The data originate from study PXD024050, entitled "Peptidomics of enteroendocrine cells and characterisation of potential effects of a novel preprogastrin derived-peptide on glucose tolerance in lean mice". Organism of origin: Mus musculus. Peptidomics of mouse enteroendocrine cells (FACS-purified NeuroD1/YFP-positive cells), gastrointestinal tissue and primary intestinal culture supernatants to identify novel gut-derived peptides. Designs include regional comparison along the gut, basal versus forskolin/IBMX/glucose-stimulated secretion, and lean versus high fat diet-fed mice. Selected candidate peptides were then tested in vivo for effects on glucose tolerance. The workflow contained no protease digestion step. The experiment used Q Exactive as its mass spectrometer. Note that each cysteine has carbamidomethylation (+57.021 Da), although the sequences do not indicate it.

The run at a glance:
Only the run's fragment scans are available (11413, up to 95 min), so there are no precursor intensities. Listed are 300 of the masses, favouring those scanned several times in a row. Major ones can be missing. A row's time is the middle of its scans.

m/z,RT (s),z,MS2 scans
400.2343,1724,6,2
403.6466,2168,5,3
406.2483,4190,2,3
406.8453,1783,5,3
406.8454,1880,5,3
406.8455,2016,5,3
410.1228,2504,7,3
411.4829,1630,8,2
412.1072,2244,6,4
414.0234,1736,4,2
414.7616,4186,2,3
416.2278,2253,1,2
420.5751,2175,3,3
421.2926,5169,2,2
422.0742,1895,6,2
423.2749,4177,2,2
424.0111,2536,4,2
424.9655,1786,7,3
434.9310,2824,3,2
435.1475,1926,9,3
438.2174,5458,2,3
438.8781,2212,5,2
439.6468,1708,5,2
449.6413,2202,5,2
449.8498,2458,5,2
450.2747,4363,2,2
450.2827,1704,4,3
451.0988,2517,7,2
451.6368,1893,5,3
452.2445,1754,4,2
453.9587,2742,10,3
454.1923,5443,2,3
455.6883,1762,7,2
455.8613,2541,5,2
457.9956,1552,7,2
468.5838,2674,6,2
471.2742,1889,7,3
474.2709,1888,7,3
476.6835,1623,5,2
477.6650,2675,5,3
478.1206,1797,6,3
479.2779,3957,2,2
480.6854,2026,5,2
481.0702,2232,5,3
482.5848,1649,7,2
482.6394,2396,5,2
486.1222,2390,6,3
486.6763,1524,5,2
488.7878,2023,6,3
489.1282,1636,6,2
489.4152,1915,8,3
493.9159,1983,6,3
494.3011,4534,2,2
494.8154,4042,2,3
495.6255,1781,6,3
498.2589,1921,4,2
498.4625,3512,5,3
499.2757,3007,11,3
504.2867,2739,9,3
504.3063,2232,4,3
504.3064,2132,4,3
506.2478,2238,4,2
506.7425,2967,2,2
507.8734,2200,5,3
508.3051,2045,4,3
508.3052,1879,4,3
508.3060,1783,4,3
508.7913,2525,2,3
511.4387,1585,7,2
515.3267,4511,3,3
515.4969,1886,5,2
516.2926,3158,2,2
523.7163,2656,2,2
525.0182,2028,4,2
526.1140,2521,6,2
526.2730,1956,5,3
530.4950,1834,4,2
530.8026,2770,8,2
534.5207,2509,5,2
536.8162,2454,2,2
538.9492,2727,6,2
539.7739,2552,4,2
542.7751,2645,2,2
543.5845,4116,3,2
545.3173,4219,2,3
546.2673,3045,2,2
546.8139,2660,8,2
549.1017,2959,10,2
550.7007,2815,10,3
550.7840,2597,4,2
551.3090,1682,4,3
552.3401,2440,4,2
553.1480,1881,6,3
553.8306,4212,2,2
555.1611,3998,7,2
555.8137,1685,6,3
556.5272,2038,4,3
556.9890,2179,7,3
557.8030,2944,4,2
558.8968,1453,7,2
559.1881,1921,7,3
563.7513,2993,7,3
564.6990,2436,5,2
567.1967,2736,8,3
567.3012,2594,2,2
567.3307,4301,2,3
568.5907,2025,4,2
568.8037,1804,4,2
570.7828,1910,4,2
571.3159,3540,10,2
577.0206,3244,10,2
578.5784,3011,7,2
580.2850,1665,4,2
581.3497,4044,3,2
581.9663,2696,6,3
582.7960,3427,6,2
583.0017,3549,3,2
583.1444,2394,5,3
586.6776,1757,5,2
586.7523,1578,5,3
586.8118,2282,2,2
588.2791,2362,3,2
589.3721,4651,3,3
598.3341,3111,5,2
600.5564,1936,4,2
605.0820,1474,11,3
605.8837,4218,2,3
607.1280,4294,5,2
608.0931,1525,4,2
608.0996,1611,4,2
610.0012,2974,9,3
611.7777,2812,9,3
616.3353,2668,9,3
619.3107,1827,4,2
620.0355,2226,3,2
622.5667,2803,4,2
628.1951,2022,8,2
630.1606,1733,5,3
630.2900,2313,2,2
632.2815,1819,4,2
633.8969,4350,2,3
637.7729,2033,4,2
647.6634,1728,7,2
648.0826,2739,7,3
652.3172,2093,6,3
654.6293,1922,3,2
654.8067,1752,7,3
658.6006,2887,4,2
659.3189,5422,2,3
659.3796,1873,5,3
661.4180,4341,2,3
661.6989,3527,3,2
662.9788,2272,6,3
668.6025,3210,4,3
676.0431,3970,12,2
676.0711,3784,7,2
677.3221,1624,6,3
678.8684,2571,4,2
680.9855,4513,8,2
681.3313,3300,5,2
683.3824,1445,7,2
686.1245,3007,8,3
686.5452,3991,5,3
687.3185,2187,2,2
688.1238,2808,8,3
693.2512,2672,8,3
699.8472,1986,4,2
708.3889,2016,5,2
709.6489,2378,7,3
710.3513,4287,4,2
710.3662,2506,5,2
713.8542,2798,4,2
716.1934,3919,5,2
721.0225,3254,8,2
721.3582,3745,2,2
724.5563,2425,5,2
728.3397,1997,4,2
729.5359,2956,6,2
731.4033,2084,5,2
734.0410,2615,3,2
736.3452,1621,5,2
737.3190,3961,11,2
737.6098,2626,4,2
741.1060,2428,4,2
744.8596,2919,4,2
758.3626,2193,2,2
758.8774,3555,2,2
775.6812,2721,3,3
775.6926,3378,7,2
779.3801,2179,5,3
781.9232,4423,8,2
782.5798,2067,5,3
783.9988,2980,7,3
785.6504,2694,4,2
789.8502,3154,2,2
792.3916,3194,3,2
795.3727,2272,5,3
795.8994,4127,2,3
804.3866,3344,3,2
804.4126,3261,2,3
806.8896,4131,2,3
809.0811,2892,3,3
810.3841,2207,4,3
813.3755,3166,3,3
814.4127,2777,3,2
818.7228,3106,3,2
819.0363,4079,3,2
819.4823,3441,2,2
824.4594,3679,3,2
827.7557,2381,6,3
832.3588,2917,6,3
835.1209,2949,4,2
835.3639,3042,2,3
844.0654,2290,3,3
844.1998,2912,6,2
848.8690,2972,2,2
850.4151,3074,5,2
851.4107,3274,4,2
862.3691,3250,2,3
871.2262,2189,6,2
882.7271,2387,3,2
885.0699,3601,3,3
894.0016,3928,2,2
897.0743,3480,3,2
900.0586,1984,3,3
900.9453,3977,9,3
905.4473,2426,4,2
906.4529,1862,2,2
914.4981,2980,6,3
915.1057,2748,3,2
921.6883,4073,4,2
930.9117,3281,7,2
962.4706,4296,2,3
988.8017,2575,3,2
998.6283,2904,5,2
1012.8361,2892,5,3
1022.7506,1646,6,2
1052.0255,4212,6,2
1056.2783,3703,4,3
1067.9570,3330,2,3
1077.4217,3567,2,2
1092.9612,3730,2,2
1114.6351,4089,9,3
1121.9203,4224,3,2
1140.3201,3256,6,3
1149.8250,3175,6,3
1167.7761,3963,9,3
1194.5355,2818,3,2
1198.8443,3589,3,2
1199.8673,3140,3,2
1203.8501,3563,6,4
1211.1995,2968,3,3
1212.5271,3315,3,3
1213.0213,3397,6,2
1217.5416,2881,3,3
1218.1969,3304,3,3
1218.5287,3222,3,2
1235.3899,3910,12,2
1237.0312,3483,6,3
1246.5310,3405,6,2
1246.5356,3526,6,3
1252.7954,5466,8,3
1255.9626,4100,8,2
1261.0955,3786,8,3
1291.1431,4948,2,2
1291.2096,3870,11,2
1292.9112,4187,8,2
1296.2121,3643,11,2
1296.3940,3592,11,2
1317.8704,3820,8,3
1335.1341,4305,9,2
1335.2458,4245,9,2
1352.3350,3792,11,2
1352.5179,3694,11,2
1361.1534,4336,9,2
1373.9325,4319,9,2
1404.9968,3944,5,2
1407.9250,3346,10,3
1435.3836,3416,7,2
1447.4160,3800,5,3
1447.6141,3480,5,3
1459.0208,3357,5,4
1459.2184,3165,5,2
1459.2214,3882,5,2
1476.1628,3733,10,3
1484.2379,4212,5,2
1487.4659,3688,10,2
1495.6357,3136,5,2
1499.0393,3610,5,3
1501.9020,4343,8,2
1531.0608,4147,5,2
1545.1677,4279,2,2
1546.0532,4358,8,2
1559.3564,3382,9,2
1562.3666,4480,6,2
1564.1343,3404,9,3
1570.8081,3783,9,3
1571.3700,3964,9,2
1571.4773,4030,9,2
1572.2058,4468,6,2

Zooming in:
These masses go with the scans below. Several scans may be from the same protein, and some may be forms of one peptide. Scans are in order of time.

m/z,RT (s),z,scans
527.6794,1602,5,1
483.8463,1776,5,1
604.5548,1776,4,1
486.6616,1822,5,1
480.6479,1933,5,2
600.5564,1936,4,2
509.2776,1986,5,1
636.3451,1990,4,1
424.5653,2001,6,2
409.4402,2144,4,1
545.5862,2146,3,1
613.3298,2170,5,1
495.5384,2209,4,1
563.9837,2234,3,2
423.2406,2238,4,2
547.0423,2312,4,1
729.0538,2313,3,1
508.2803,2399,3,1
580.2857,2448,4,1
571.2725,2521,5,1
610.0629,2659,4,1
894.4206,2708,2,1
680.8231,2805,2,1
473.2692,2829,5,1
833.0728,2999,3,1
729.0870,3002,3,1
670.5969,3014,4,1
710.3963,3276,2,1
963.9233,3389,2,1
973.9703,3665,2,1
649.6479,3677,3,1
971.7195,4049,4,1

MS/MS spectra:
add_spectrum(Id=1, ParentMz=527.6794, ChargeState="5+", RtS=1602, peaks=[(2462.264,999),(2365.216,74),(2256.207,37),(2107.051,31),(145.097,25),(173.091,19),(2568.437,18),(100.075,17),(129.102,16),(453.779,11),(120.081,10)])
Peak annotations:
b21: 2462.264
a2: 145.097
b2: 173.091
immonium F: 120.081
Suggested sequence: ATETEFFRVKVFDTALMSKFIPG
Match confidence: 50%
Next best: KSYHKSKATEGLYQANHKSIDKT (10%); another sequence or form (40%)
The fragments do not clearly separate these candidates.
Source protein: Interferon-activable protein 203 (Ifi203, O35368), if the peptide is right

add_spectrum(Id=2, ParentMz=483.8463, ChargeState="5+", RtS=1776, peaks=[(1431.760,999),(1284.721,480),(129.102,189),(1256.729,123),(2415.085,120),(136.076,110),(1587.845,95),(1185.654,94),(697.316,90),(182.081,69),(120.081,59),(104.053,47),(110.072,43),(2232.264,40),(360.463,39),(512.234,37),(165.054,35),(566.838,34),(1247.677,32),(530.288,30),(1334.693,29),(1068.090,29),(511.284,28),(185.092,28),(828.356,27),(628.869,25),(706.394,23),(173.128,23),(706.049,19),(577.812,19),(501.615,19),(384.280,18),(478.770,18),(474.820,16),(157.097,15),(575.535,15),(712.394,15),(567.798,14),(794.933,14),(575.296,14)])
Peak annotations:
b13: 1431.760
b12: 1284.721
a12: 1256.729
immonium Y: 136.076
b15: 1587.845
b11: 1185.654
y6: 697.316
y1: 182.081
immonium M: 104.053
immonium H: 110.072
y4: 512.234
b2: 185.092
y7: 828.356
a2: 157.097
Suggested sequence: PSIVGRPRHQGVM[+15.9949]VGMGQKDSY
Match confidence: 85%
Next best: another sequence or form (15%)
Source protein: Actin, cytoplasmic 1 (Actb, P60710) (or a close relative)

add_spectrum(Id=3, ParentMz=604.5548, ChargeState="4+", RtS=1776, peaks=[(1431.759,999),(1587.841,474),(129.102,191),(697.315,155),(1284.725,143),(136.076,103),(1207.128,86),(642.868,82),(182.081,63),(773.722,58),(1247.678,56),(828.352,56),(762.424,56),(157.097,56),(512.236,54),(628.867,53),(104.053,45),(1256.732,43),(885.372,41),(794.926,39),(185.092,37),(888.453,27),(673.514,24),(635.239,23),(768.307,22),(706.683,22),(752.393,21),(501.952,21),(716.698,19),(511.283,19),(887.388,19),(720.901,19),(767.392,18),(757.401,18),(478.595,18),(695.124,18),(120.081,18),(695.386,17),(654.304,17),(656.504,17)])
The same neutral mass as scan 2, in a different charge state and at about the same time. Recurring here: scan 2's b2, b12, b13, b15, y1, y4, y6 and y7.
Peak annotations:
b13: 1431.759
b15: 1587.841
y6: 697.315
b12: 1284.725
immonium Y: 136.076
b12 2+: 642.868
y1: 182.081
y7: 828.352
a2: 157.097
y4: 512.236
immonium M: 104.053
a12: 1256.732
y8: 885.372
b2: 185.092
b17 2+: 888.453
y19 3+: 706.683
b14-NH3 2+: 757.401
Suggested sequence: PSIVGRPRHQGVM[+15.9949]VGMGQKDSY
Match confidence: 90%
Source protein: Actin, cytoplasmic 1 (Actb, P60710) (or a close relative)

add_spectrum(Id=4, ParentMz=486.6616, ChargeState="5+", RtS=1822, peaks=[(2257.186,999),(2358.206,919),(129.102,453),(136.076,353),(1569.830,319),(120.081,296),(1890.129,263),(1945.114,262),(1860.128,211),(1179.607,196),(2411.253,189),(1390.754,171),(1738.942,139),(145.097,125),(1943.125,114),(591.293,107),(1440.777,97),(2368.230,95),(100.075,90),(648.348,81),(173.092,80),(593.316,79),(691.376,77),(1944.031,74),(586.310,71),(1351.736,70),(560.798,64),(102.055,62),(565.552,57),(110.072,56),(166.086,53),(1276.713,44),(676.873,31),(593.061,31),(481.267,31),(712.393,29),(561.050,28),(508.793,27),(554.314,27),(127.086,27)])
Peak annotations:
y19: 2257.186
immonium Y: 136.076
immonium F: 120.081
y11: 1390.754
y14: 1738.942
a2: 145.097
y16 3+: 648.348
b2: 173.092
immonium E: 102.055
immonium H: 110.072
y1: 166.086
y10: 1276.713
Suggested sequence: ATGEKGFGYKNSKFHRVIKDF
Match confidence: 90%
Source protein: Peptidyl-prolyl cis-trans isomerase B (Ppib, P24369)

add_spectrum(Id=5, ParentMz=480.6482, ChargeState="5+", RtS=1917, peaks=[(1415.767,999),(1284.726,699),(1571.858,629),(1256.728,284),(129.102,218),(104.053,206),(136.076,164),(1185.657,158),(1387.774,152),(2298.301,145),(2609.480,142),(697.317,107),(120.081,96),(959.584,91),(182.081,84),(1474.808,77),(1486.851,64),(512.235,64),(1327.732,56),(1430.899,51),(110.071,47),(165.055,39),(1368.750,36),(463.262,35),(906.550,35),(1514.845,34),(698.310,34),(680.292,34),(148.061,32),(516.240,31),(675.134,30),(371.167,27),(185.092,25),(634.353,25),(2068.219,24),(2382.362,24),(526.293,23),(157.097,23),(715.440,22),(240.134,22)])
Against scan 3, the neutral mass is about 15.99 Da lighter. The peaks in common include that scan's b2, b12, y1, y4 and y6. Moved by the same mass: that scan's b13 to 1415.767, b15 to 1571.858.
Peak annotations:
b13: 1415.767
b12: 1284.726
b15: 1571.858
a12: 1256.728
immonium M: 104.053
immonium Y: 136.076
b11: 1185.657
a13: 1387.774
y6: 697.317
y1: 182.081
a14: 1486.851
y4: 512.235
immonium H: 110.071
b14: 1514.845
y6-NH3: 680.292
b2: 185.092
b12-NH3 2+: 634.353
a2: 157.097
Suggested sequence: PSIVGRPRHQGVMVGMGQKDSY
Match confidence: 90%
Source protein: Actin, cytoplasmic 1 (Actb, P60710) (or a close relative)

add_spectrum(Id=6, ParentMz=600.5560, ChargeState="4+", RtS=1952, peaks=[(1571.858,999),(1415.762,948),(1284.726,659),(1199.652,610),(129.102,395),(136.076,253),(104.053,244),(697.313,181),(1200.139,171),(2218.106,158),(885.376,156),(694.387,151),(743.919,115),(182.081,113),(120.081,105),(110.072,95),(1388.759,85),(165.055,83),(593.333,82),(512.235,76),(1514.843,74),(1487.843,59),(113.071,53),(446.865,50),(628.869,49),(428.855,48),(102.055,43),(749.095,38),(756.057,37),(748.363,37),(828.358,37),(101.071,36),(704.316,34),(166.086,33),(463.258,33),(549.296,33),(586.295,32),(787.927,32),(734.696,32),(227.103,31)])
The same neutral mass as scan 5, in a different charge state. The peaks in common include scan 5's b12, b13, b14, b15, y1, y4 and y6.
Peak annotations:
b15: 1571.858
b13: 1415.762
b12: 1284.726
immonium Y: 136.076
immonium M: 104.053
y6: 697.313
y8: 885.376
y1: 182.081
immonium H: 110.072
b11 2+: 593.333
y4: 512.235
b14: 1514.843
y7: 828.358
immonium Q: 101.071
Suggested sequence: PSIVGRPRHQGVMVGMGQKDSY
Match confidence: 90%
Source protein: Actin, cytoplasmic 1 (Actb, P60710) (or a close relative)

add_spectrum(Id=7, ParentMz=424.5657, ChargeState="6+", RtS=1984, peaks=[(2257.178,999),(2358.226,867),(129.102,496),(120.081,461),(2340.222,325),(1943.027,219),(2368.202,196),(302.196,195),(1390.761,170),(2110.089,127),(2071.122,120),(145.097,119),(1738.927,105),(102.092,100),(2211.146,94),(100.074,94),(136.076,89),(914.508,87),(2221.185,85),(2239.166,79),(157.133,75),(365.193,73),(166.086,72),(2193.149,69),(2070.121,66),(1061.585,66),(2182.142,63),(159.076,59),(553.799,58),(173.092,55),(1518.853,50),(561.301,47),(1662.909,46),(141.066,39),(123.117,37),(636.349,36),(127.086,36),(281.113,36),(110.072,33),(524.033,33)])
Compared with scan 4, the neutral mass is about 113.08 Da heavier. Shared peaks include scan 4's y1, y11, y14 and y19.
Peak annotations:
y19: 2257.178
y20: 2358.226
immonium F: 120.081
y20-H2O: 2340.222
y16: 1943.027
y11: 1390.761
y17: 2071.122
internal-AT-CO: 145.097
y14: 1738.927
immonium Y: 136.076
y7: 914.508
y19-H2O: 2239.166
a2: 157.133
y1: 166.086
y8: 1061.585
y18-H2O: 2182.142
internal-TG: 159.076
internal-AT: 173.092
y12: 1518.853
internal-TG-H2O: 141.066
y2: 281.113
immonium H: 110.072
Suggested sequence: LATGEKGFGYKNSKFHRVIKDF
Match confidence: 99%
Source protein: Peptidyl-prolyl cis-trans isomerase B (Ppib, P24369)

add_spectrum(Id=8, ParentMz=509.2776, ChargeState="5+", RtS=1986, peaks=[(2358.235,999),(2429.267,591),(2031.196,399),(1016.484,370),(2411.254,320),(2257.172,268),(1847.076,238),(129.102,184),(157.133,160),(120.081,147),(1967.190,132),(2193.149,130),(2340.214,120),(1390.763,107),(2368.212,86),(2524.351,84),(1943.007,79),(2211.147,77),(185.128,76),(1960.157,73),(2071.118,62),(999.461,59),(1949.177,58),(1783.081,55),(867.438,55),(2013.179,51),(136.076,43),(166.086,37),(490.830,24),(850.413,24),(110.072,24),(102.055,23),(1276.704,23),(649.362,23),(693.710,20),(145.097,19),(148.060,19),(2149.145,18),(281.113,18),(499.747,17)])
The same neutral mass as scan 7, in a different charge state and at about the same time. Shared peaks include scan 7's y1, y2, y11, y17, y19 and y20.
Peak annotations:
y20: 2358.235
y21: 2429.267
y21-H2O: 2411.254
y19: 2257.172
a2: 157.133
immonium F: 120.081
y20-H2O: 2340.214
y11: 1390.763
b2: 185.128
y17: 2071.118
immonium Y: 136.076
y1: 166.086
immonium H: 110.072
immonium E: 102.055
y10: 1276.704
y2: 281.113
Suggested sequence: LATGEKGFGYKNSKFHRVIKDF
Match confidence: 90%
Source protein: Peptidyl-prolyl cis-trans isomerase B (Ppib, P24369)

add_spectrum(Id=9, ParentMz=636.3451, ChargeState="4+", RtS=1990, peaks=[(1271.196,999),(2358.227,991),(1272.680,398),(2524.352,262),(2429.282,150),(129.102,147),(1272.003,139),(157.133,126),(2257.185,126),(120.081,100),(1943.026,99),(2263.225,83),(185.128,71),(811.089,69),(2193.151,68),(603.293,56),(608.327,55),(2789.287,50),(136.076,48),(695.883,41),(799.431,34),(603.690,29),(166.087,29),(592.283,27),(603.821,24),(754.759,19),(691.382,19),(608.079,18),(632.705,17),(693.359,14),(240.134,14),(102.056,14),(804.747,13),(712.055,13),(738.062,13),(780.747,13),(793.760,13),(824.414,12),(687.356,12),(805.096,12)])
The same neutral mass as scan 8, at another charge and at about the same time. Recurring here: that scan's b2, y1, y19, y20 and y21.
Peak annotations:
y20: 2358.227
y21: 2429.282
a2: 157.133
y19: 2257.185
immonium F: 120.081
y16: 1943.026
b2: 185.128
immonium Y: 136.076
y11 2+: 695.883
y1: 166.087
b20 3+: 754.759
immonium E: 102.056
b19 3+: 712.055
Suggested sequence: LATGEKGFGYKNSKFHRVIKDF
Match confidence: 90%
Source protein: Peptidyl-prolyl cis-trans isomerase B (Ppib, P24369)

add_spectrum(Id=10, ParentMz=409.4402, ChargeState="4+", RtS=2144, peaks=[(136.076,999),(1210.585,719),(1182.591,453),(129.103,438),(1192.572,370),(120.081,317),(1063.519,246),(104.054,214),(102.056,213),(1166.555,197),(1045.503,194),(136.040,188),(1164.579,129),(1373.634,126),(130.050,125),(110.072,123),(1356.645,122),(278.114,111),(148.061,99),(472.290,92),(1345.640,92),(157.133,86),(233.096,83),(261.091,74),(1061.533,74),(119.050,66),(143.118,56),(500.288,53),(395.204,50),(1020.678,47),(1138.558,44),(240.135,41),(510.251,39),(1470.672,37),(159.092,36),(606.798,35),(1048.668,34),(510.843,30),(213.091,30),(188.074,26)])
Peak annotations:
immonium Y: 136.076
b9: 1210.585
a9: 1182.591
b9-H2O: 1192.572
immonium F: 120.081
b8: 1063.519
immonium M: 104.054
immonium E: 102.056
b8-H2O: 1045.503
y1-H2O: 130.050
immonium H: 110.072
internal-YN: 278.114
y1: 148.061
a2: 233.096
b2: 261.091
b11-NH3: 1470.672
immonium W: 159.092
Suggested sequence: MEKIWHHTFYNE
Match confidence: 90%
Source protein: Actin, cytoplasmic 1 (Actb, P60710) (or a close relative)

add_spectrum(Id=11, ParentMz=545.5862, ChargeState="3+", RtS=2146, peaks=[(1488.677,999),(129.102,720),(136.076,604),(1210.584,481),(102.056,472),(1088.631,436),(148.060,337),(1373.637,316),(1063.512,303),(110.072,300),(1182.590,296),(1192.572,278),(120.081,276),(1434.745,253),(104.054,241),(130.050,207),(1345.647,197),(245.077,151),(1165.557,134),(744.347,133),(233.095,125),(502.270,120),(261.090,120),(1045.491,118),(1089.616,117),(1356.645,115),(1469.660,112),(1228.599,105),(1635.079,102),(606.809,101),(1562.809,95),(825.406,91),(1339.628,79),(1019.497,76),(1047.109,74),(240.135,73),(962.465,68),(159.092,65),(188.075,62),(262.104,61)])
The same neutral mass as scan 10, in a different charge state and at about the same time. The peaks in common include scan 10's b2, b8, b9 and y1.
Peak annotations:
immonium Y: 136.076
b9: 1210.584
immonium E: 102.056
y1: 148.060
b10: 1373.637
b8: 1063.512
immonium H: 110.072
a9: 1182.590
b9-H2O: 1192.572
immonium F: 120.081
immonium M: 104.054
y1-H2O: 130.050
a10: 1345.647
y2-NH3: 245.077
b11 2+: 744.347
a2: 233.095
b4: 502.270
b2: 261.090
b6: 825.406
b7: 962.465
immonium W: 159.092
y2: 262.104
Suggested sequence: MEKIWHHTFYNE
Match confidence: 99%
Source protein: Actin, cytoplasmic 1 (Actb, P60710) (or a close relative)

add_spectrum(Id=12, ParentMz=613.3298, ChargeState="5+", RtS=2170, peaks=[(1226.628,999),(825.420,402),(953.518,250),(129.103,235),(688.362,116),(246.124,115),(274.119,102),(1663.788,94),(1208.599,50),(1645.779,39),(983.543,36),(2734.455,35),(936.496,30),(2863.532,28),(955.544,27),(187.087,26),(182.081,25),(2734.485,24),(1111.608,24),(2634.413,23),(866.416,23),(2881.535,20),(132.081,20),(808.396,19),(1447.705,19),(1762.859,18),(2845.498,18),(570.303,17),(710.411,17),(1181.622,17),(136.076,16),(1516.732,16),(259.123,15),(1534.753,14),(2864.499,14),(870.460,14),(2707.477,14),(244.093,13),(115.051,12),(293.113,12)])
Peak annotations: no ion series assigned
Suggested sequence: no peptide assigned

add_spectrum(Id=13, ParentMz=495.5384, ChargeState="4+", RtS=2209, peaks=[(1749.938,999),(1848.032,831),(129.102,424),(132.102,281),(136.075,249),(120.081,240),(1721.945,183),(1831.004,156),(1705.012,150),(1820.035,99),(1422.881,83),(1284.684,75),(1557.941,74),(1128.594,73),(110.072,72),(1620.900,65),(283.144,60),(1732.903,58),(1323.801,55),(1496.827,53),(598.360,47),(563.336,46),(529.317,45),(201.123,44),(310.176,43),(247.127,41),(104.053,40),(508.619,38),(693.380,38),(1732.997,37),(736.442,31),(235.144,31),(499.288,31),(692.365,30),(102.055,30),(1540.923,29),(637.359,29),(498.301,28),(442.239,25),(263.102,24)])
Peak annotations:
b16: 1848.032
y1: 132.102
immonium Y: 136.075
immonium F: 120.081
b16-NH3: 1831.004
a15: 1705.012
a16: 1820.035
b13: 1422.881
b12: 1323.801
b11 2+: 598.360
b14 3+: 529.317
internal-VT: 201.123
y2: 247.127
b15: 1732.997
b9 2+: 498.301
internal-FD: 263.102
Suggested sequence: NDKKKGPKVTVKVYFDL
Match confidence: 90%
Source protein: Peptidyl-prolyl cis-trans isomerase B (Ppib, P24369)

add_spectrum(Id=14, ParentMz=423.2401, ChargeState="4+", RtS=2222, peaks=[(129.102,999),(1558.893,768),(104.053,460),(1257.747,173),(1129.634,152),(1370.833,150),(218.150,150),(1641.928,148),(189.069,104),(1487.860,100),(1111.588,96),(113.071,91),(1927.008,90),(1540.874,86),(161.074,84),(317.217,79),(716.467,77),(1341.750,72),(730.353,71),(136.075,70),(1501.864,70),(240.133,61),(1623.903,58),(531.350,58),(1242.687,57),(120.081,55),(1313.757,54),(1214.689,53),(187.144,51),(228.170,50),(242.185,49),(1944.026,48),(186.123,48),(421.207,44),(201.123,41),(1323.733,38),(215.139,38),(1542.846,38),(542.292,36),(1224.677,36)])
Peak annotations:
y15: 1558.893
immonium M: 104.053
y12: 1257.747
y13: 1370.833
y2: 218.150
b2: 189.069
y15-H2O: 1540.874
a2: 161.074
y3: 317.217
y7: 716.467
y14: 1501.864
y5: 531.350
internal-TI-CO: 187.144
internal-VK: 228.170
internal-LK: 242.185
internal-KG: 186.123
y2-NH3: 201.123
internal-TI: 215.139
Suggested sequence: MGMLKGENLGKTIVKA
Match confidence: 99%
Source protein: Prostaglandin reductase 1 (Ptgr1, Q91YR9)

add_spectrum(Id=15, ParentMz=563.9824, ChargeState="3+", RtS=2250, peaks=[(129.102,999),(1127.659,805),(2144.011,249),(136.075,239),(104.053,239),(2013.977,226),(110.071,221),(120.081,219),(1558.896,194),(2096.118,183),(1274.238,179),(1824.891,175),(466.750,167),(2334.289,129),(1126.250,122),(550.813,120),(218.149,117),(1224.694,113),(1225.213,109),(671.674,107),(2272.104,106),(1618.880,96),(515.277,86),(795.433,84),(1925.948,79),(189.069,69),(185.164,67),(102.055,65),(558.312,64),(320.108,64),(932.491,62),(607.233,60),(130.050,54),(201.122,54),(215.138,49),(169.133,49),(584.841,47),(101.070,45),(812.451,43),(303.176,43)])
Same neutral mass as scan 14, at another charge and at about the same time. Shared peaks include scan 14's b2, y2 and y15.
Peak annotations:
immonium M: 104.053
y15: 1558.896
y2: 218.149
b2: 189.069
immonium E: 102.055
parent-NH3 3+: 558.312
b3: 320.108
y2-NH3: 201.122
Suggested sequence: MGMLKGENLGKTIVKA
Match confidence: 90%
Source protein: Prostaglandin reductase 1 (Ptgr1, Q91YR9)

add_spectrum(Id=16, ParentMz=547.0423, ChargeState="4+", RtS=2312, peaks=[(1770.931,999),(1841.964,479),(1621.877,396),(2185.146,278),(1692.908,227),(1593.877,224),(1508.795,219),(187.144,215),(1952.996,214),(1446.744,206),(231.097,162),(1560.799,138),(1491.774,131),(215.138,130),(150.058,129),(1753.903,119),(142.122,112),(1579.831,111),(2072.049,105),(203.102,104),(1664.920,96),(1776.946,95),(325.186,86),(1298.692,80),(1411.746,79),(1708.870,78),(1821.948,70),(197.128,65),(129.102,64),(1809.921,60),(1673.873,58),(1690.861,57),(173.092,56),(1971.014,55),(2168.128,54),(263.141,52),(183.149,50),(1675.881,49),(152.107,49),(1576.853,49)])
Peak annotations:
y15: 1770.931
y16: 1841.964
parent: 2185.146
a2: 187.144
y17-H2O: 1952.996
y12: 1446.744
internal-TE: 231.097
y13: 1560.799
b2: 215.138
y1: 150.058
y15-NH3: 1753.903
y18: 2072.049
internal-TE-CO: 203.102
b16-H2O: 1776.946
internal-PLN: 325.186
b2-H2O: 197.128
y14: 1673.873
y17: 1971.014
y2: 263.141
b15-H2O: 1675.881
Suggested sequence: LTEAPLNPKANREKMTQIM
Match confidence: 99%
Source protein: Actin, cytoplasmic 1 (Actb, P60710) (or a close relative)

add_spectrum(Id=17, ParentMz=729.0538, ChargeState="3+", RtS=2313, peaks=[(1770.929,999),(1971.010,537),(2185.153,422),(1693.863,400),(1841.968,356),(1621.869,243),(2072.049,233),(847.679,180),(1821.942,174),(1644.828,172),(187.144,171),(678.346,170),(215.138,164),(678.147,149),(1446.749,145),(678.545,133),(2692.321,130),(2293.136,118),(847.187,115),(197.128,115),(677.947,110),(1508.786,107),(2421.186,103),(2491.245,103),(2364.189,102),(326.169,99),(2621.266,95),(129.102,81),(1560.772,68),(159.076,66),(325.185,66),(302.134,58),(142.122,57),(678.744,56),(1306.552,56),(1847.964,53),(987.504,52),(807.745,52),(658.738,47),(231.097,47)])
Same neutral mass as scan 16, at another charge and at about the same time. Shared peaks include scan 16's b2, y12, y15, y16, y17 and y18.
Peak annotations:
y15: 1770.929
y17: 1971.010
parent: 2185.153
y16: 1841.968
y18: 2072.049
a2: 187.144
b2: 215.138
y12: 1446.749
b2-H2O: 197.128
b3-H2O: 326.169
internal-PLN: 325.185
internal-TEA: 302.134
internal-TE: 231.097
Suggested sequence: LTEAPLNPKANREKMTQIM
Match confidence: 90%
Source protein: Actin, cytoplasmic 1 (Actb, P60710) (or a close relative)

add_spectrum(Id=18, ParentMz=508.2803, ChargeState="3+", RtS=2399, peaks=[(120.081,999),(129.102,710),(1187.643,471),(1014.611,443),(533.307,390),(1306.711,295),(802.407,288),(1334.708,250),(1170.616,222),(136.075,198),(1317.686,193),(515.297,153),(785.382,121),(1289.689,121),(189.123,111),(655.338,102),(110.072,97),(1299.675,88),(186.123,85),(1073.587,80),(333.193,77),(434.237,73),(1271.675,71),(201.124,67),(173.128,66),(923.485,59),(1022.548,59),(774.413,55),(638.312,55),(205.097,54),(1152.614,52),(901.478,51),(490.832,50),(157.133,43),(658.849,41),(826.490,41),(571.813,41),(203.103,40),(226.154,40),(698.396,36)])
Peak annotations:
immonium F: 120.081
b11: 1187.643
b5: 533.307
a12: 1306.711
b12: 1334.708
b11-NH3: 1170.616
b12-NH3: 1317.686
b5-H2O: 515.297
y2: 189.123
internal-PKTVDN: 655.338
internal-GK: 186.123
b10: 1073.587
b3: 333.193
b4: 434.237
internal-TV: 201.124
internal-TV-CO: 173.128
b2: 205.097
b12-H2O 2+: 658.849
internal-PK: 226.154
Suggested sequence: FGKTVPKTVDNFVA
Match confidence: 99%
Source protein: Peptidyl-prolyl cis-trans isomerase B (Ppib, P24369)

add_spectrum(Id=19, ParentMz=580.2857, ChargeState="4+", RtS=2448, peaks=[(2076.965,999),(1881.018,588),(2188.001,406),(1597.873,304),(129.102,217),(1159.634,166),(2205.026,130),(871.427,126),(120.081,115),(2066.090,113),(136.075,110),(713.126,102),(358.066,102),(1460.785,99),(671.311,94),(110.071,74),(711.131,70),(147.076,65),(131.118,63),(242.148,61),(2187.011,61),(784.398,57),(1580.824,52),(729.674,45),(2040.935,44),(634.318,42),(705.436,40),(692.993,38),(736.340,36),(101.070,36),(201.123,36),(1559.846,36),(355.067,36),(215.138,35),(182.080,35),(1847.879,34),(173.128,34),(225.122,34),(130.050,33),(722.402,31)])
Peak annotations:
y20: 2076.965
y21-NH3: 2188.001
y21: 2205.026
y7: 871.427
immonium F: 120.081
immonium Y: 136.075
y5: 671.311
b2: 242.148
y21-H2O: 2187.011
y6: 784.398
y20 3+: 692.993
immonium Q: 101.070
internal-SI: 201.123
y17: 1847.879
internal-SI-CO: 173.128
b2-NH3: 225.122
Suggested sequence: IQGGDFTRGDGTGGKSIYGERF
Match confidence: 90%
Source protein: Peptidyl-prolyl cis-trans isomerase B (Ppib, P24369)

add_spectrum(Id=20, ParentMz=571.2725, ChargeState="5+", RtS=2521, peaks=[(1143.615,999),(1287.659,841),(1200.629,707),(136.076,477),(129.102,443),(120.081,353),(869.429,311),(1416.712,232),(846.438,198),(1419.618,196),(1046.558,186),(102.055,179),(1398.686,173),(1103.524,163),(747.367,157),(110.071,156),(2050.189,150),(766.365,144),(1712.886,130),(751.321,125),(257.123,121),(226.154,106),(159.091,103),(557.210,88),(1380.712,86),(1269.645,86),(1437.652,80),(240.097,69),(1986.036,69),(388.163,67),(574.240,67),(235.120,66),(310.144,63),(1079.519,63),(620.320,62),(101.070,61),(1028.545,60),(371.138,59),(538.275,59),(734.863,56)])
Peak annotations:
y9: 1143.615
y11: 1287.659
y10: 1200.629
immonium Y: 136.076
immonium F: 120.081
y12: 1416.712
y6: 846.438
y8: 1046.558
immonium E: 102.055
y12-H2O: 1398.686
y5: 747.367
immonium H: 110.071
y13 2+: 766.365
immonium W: 159.091
y11-H2O: 1269.645
b2: 240.097
immonium Q: 101.070
y8-H2O: 1028.545
Suggested sequence: [-17.0265]-QQM[+15.9949]WISKQEYDESGPSIVHRKCF
Match confidence: 50%
Next best: [-17.0265]-QQMW[+15.9949]ISKQEYDESGPSIVHRKCF (40%)
The peaks do not settle the modification site.
Source protein: Actin, cytoplasmic 1 (Actb, P60710) (or a close relative)

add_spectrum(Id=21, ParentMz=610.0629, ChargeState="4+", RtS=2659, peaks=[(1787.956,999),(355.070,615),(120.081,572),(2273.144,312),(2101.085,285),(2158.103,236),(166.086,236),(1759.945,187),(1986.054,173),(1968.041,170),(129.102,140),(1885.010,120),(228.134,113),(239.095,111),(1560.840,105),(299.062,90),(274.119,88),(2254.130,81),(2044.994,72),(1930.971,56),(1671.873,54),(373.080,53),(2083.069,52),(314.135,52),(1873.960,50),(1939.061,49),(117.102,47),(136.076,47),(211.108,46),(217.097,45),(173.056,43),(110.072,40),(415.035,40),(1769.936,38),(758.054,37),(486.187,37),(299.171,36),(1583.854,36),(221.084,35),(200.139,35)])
Peak annotations:
b15: 1787.956
immonium F: 120.081
b18: 2101.085
b19: 2158.103
y1: 166.086
b17: 1986.054
b17-H2O: 1968.041
b16: 1885.010
b2: 228.134
internal-SW: 274.119
b20-H2O: 2254.130
b18-H2O: 2083.069
internal-PTD: 314.135
b2-NH3: 211.108
internal-DG: 173.056
immonium H: 110.072
b15-H2O: 1769.936
b20 3+: 758.054
b3: 299.171
b13: 1583.854
a2: 200.139
Suggested sequence: VQAKSWTLKKHFEGFPTDGNF
Match confidence: 90%
Source protein: Prostaglandin reductase 1 (Ptgr1, Q91YR9)

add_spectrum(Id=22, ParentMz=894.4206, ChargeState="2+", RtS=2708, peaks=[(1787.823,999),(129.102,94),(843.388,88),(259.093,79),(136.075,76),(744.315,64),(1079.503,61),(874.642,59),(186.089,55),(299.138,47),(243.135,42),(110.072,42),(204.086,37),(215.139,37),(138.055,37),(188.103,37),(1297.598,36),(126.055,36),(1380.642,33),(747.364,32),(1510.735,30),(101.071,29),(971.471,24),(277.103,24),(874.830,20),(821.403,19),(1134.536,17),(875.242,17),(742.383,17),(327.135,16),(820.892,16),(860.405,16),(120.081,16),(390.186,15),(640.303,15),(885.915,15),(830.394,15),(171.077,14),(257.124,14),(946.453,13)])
Peak annotations:
parent: 1787.823
b8: 843.388
y2-H2O: 259.093
immonium Y: 136.075
b7: 744.315
b3: 299.138
b11: 1297.598
b12-H2O: 1380.642
b13-H2O 2+: 747.364
immonium Q: 101.071
b9: 971.471
y2: 277.103
b10: 1134.536
b14 2+: 820.892
y3: 390.186
b11-H2O 2+: 640.303
parent-NH3 2+: 885.915
b2: 171.077
Suggested sequence: [+42.0106]-AGQSDKDVKYYTLEE
Match confidence: 99%
Source protein: Cytochrome b5 (Cyb5a, P56395)

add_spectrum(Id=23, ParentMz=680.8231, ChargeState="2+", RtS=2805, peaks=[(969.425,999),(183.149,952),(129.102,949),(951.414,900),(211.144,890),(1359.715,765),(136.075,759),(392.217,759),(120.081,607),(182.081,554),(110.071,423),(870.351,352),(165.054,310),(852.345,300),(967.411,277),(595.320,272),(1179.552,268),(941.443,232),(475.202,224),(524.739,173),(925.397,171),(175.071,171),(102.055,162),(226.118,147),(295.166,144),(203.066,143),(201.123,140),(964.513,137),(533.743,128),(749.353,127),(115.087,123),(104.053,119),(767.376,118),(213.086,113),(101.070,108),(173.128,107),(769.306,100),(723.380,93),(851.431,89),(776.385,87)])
Peak annotations:
b10: 969.425
internal-PI-CO: 183.149
b10-H2O: 951.414
internal-PI: 211.144
immonium Y: 136.075
y3: 392.217
y1: 182.081
immonium H: 110.071
b9: 870.351
b9-H2O: 852.345
b12: 1179.552
b11-H2O 2+: 524.739
a2: 175.071
y2: 295.166
b2: 203.066
internal-VT: 201.123
b11 2+: 533.743
internal-VT-CO: 173.128
b8: 769.306
Suggested sequence: DSGDGVTHTVPIY
Match confidence: 99%
Source protein: Actin, cytoplasmic 1 (Actb, P60710) (or a close relative)

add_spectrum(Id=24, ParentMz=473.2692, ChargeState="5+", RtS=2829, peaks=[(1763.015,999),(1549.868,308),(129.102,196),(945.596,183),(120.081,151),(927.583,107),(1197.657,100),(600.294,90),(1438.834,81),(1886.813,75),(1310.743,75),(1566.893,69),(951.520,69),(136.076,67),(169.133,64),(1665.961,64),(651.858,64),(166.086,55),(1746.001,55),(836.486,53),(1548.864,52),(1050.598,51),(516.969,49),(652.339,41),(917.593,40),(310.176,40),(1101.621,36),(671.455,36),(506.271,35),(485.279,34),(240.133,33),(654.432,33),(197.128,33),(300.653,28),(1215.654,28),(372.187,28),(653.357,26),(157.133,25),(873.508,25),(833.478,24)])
Peak annotations:
y14: 1763.015
y12-NH3: 1549.868
y1-H2O: 129.102
immonium F: 120.081
y9: 1197.657
b5: 600.294
y11: 1438.834
y10: 1310.743
y12: 1566.893
y7: 951.520
immonium Y: 136.076
internal-PV-CO: 169.133
y13: 1665.961
y14-NH3: 1746.001
y6: 836.486
y12-H2O: 1548.864
y8: 1050.598
y2: 310.176
b4: 485.279
internal-PV: 197.128
b5 2+: 300.653
b3: 372.187
y14-NH3 2+: 873.508
y13 2+: 833.478
Suggested sequence: NKELDPVQKLFVDKIREYK
Match confidence: 99%
Source protein: ATP synthase peripheral stalk subunit F6, mitochondrial (Atp5pf, P97450)

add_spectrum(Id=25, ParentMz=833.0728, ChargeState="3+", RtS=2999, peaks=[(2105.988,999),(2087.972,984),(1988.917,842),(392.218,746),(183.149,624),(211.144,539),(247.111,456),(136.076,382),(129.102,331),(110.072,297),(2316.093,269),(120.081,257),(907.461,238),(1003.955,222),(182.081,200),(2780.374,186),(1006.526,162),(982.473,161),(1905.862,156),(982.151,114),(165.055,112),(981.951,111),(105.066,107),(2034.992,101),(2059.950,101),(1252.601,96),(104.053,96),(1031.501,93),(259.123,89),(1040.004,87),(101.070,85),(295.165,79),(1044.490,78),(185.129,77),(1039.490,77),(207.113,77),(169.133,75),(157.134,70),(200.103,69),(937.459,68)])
Compared with scan 23, the neutral mass is about 1136.56 Da heavier. The peaks in common include scan 23's y1, y2 and y3. Moved by the same mass: scan 23's b8 to 1905.862 (b19 here), b10 to 2105.988 (b21 here), b12 to 2316.093 (b23 here).
Peak annotations:
b21: 2105.988
b21-H2O: 2087.972
b20-H2O: 1988.917
y3: 392.218
internal-PI-CO: 183.149
internal-PI: 211.144
immonium Y: 136.076
immonium H: 110.072
b23: 2316.093
b9: 907.461
b20 2+: 1003.955
y1: 182.081
b10: 1006.526
b19: 1905.862
b12: 1252.601
immonium M: 104.053
y2: 295.165
b21-H2O 2+: 1044.490
a2: 207.113
Suggested sequence: YASGRTTGIVMDSGDGVTHTVPIY
Match confidence: 90%
Source protein: Actin, cytoplasmic 1 (Actb, P60710) (or a close relative)

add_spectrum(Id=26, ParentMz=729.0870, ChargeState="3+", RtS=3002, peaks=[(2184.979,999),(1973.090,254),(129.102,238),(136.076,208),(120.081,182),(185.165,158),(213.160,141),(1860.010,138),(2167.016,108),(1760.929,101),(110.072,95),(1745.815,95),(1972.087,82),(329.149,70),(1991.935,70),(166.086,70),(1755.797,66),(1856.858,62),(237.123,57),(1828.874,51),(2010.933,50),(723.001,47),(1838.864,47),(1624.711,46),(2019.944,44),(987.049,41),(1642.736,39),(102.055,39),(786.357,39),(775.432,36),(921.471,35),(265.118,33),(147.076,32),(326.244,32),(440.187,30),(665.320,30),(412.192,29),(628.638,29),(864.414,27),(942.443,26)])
Peak annotations:
y18: 1973.090
immonium F: 120.081
a2: 185.165
b2: 213.160
y17: 1860.010
y16: 1760.929
y18 2+: 987.049
immonium E: 102.055
y7: 775.432
b3: 326.244
Suggested sequence: VIIVDSGKIEVEKPFAIAKE
Match confidence: 60%
Next best: another sequence or form (40%)
Source protein: Peptidyl-prolyl cis-trans isomerase B (Ppib, P24369), if the peptide is right

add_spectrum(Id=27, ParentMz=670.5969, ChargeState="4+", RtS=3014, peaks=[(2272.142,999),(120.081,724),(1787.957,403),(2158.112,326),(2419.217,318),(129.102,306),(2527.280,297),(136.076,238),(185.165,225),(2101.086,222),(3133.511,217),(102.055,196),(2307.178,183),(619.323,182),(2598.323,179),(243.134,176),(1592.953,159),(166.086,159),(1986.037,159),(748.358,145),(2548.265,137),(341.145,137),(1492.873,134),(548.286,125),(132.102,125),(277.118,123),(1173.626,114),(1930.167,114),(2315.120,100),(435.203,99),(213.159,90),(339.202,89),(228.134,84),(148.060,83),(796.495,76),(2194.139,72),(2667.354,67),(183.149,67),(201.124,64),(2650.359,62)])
Against scan 21, this peptide measures about 242.14 Da heavier. Shared peaks include that scan's b2, b15, b18 and b19.
Peak annotations:
b20: 2272.142
immonium F: 120.081
b15: 1787.957
b19: 2158.112
b21: 2419.217
b18: 2101.086
immonium E: 102.055
y2-H2O: 243.134
b22: 2548.265
y1: 132.102
internal-FE: 277.118
b2: 228.134
Suggested sequence: VQAKSWTLKKHFEGFPTDGNFEL
Match confidence: 90%
Source protein: Prostaglandin reductase 1 (Ptgr1, Q91YR9)

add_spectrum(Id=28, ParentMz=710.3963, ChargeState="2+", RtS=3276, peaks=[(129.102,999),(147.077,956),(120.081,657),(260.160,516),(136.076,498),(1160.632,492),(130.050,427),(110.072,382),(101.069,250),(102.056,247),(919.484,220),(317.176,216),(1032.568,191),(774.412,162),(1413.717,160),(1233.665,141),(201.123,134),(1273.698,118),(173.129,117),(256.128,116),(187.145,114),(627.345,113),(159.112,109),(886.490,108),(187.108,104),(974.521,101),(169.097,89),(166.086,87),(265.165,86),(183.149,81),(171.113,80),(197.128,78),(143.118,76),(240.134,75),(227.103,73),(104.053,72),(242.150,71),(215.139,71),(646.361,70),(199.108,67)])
Peak annotations:
y1: 147.077
immonium F: 120.081
y2: 260.160
b11: 1160.632
y1-NH3: 130.050
immonium Q: 101.069
b9: 919.484
b10: 1032.568
y11: 1233.665
internal-SI: 201.123
b12: 1273.698
internal-SI-CO: 173.129
b3-H2O: 256.128
a2: 159.112
y8: 886.490
b2: 187.108
b2-H2O: 169.097
y2-H2O: 242.150
Suggested sequence: VSSIFKAADLQIQ
Match confidence: 99%
Source protein: Branched-chain-amino-acid aminotransferase, mitochondrial (Bcat2, O35855)

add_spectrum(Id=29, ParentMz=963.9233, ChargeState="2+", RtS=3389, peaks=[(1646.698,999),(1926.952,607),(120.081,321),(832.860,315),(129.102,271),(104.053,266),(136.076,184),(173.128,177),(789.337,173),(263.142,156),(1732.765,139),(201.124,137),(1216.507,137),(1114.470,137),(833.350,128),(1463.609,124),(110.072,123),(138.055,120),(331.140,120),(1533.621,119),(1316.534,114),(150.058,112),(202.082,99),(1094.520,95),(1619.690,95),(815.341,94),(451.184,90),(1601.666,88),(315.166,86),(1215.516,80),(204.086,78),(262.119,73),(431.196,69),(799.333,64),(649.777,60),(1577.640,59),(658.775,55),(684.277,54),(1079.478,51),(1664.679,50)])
Peak annotations:
b15-H2O: 1646.698
immonium F: 120.081
b15 2+: 832.860
immonium M: 104.053
internal-SI-CO: 173.128
b14 2+: 789.337
y2: 263.142
internal-SI: 201.124
b10: 1114.470
b13: 1463.609
immonium H: 110.072
y1: 150.058
internal-NS: 202.082
internal-NSI: 315.166
b11: 1215.516
internal-FN: 262.119
b4: 431.196
b12-H2O 2+: 649.777
b12 2+: 658.775
y9: 1079.478
b15: 1664.679
Suggested sequence: LGMESCGIHETTFNSIM
Match confidence: 99%
Source protein: Actin, cytoplasmic 1 (Actb, P60710) (or a close relative)

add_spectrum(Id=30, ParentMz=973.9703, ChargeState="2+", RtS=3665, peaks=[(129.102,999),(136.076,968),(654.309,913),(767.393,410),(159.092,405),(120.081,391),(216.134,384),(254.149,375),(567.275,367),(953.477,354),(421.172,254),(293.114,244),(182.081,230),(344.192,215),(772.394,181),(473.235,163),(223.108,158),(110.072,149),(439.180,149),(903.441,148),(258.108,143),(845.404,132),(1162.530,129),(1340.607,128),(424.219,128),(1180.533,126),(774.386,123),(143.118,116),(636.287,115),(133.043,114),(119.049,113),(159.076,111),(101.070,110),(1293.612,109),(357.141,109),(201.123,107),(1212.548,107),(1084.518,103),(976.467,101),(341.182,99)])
Peak annotations:
immonium Y: 136.076
y5: 654.309
y6: 767.393
immonium W: 159.092
immonium F: 120.081
internal-SK: 216.134
b3-H2O: 254.149
y4: 567.275
y7: 953.477
y3-H2O: 421.172
y2-H2O: 293.114
y1: 182.081
internal-SKQ: 344.192
internal-SKQE: 473.235
y3: 439.180
internal-QE: 258.108
b8-H2O: 845.404
b10-H2O: 1162.530
y10: 1340.607
b10: 1180.533
y5-H2O: 636.287
b2: 159.076
immonium Q: 101.070
b11: 1293.612
internal-SL: 201.123
y9: 1212.548
y8: 1084.518
b9-H2O: 976.467
b4-H2O: 341.182
Suggested sequence: ASLSTFQQMWISKQEY
Match confidence: 99%
Source protein: Actin, cytoplasmic 1 (Actb, P60710) (or a close relative)

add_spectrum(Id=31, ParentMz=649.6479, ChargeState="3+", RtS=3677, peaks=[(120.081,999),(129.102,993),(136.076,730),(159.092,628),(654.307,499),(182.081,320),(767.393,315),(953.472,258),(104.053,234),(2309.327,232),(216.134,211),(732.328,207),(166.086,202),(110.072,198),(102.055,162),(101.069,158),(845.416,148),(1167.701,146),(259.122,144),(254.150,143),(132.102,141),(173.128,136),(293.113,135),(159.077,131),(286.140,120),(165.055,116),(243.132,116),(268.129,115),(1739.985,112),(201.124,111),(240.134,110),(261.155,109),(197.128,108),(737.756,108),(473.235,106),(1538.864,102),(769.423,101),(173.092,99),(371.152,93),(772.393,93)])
Same neutral mass as scan 30, in a different charge state and at about the same time. Recurring here: scan 30's b2, y1, y5, y6 and y7.
Peak annotations:
immonium F: 120.081
immonium Y: 136.076
immonium W: 159.092
y5: 654.307
y1: 182.081
y6: 767.393
y7: 953.472
immonium M: 104.053
internal-SK: 216.134
immonium E: 102.055
b8-H2O: 845.416
b3-H2O: 254.150
internal-SL-CO: 173.128
y2-H2O: 293.113
b2: 159.077
internal-SL: 201.124
internal-SKQE: 473.235
Suggested sequence: ASLSTFQQMWISKQEY
Match confidence: 90%
Source protein: Actin, cytoplasmic 1 (Actb, P60710) (or a close relative)

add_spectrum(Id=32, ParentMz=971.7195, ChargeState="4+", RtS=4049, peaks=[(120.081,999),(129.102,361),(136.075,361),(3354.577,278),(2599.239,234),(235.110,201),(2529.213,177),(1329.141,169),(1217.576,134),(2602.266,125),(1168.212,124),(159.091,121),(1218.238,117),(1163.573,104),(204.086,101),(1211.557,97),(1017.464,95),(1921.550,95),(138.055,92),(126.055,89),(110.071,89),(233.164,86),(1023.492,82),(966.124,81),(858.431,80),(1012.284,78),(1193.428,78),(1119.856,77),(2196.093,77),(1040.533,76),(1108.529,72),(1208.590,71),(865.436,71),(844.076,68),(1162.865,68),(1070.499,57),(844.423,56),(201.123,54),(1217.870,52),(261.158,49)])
Peak annotations: no ion series assigned
Suggested sequence: unassigned

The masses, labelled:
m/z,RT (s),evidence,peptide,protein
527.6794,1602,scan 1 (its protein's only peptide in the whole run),ATETEFFRVKVFDTALMSKFIPG (only a guess),"Ifi203, if the peptide is right (rests on one peptide)"
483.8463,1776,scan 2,PSIVGRPRHQGVM[+15.9949]VGMGQKDSY,Actb (or a close relative)
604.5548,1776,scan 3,PSIVGRPRHQGVM[+15.9949]VGMGQKDSY,Actb (or a close relative)
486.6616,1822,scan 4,ATGEKGFGYKNSKFHRVIKDF,Ppib
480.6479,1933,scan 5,PSIVGRPRHQGVMVGMGQKDSY,Actb (or a close relative)
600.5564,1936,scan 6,PSIVGRPRHQGVMVGMGQKDSY,Actb (or a close relative)
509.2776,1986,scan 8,LATGEKGFGYKNSKFHRVIKDF,Ppib
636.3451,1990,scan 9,LATGEKGFGYKNSKFHRVIKDF,Ppib
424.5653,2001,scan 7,LATGEKGFGYKNSKFHRVIKDF,Ppib
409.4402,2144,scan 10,MEKIWHHTFYNE,Actb (or a close relative)
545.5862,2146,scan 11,MEKIWHHTFYNE,Actb (or a close relative)
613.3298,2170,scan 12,no label,-
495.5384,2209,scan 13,NDKKKGPKVTVKVYFDL,Ppib
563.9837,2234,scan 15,MGMLKGENLGKTIVKA,Ptgr1
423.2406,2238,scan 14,MGMLKGENLGKTIVKA,Ptgr1
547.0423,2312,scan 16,LTEAPLNPKANREKMTQIM,Actb (or a close relative)
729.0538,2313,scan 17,LTEAPLNPKANREKMTQIM,Actb (or a close relative)
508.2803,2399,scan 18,FGKTVPKTVDNFVA,Ppib
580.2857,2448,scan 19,IQGGDFTRGDGTGGKSIYGERF,Ppib
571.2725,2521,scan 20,[-17.0265]-QQM[+15.9949]WISKQEYDESGPSIVHRKCF (site uncertain),Actb (or a close relative)
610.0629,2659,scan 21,VQAKSWTLKKHFEGFPTDGNF,Ptgr1
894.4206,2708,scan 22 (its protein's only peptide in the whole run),[+42.0106]-AGQSDKDVKYYTLEE,Cyb5a (rests on one peptide)
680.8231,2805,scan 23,DSGDGVTHTVPIY,Actb (or a close relative)
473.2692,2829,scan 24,NKELDPVQKLFVDKIREYK,Atp5pf
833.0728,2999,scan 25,YASGRTTGIVMDSGDGVTHTVPIY,Actb (or a close relative)
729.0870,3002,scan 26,VIIVDSGKIEVEKPFAIAKE (uncertain),"Ppib, if the peptide is right"
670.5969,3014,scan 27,VQAKSWTLKKHFEGFPTDGNFEL,Ptgr1
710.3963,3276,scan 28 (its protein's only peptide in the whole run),VSSIFKAADLQIQ,Bcat2 (rests on one peptide)
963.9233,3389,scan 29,LGMESCGIHETTFNSIM,Actb (or a close relative)
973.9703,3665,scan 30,ASLSTFQQMWISKQEY,Actb (or a close relative)
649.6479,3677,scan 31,ASLSTFQQMWISKQEY,Actb (or a close relative)
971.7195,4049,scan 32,no label,-

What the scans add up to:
- Scans 2, 3, 5, 6, 10, 11, 16, 17, 20, 23, 25, 29, 30 and 31: 8 peptides of Actin, cytoplasmic 1 (Actb, P60710). These scans cover residues 32-53, 82-93, 105-123, 143-166, 267-283 and 347-375 of its 375 residues. Each could also come from a close relative.
- Scans 4, 7, 8, 9, 13, 18 and 19: 5 peptides of Peptidyl-prolyl cis-trans isomerase B (Ppib, P24369). These scans cover residues 34-50, 65-100 and 102-123 of its 216 residues. Scan 26 may belong here too.
- Scans 14, 15, 21 and 27: 3 peptides of Prostaglandin reductase 1 (Ptgr1, Q91YR9). These scans cover residues 2-24 and 314-329 of its 329 residues.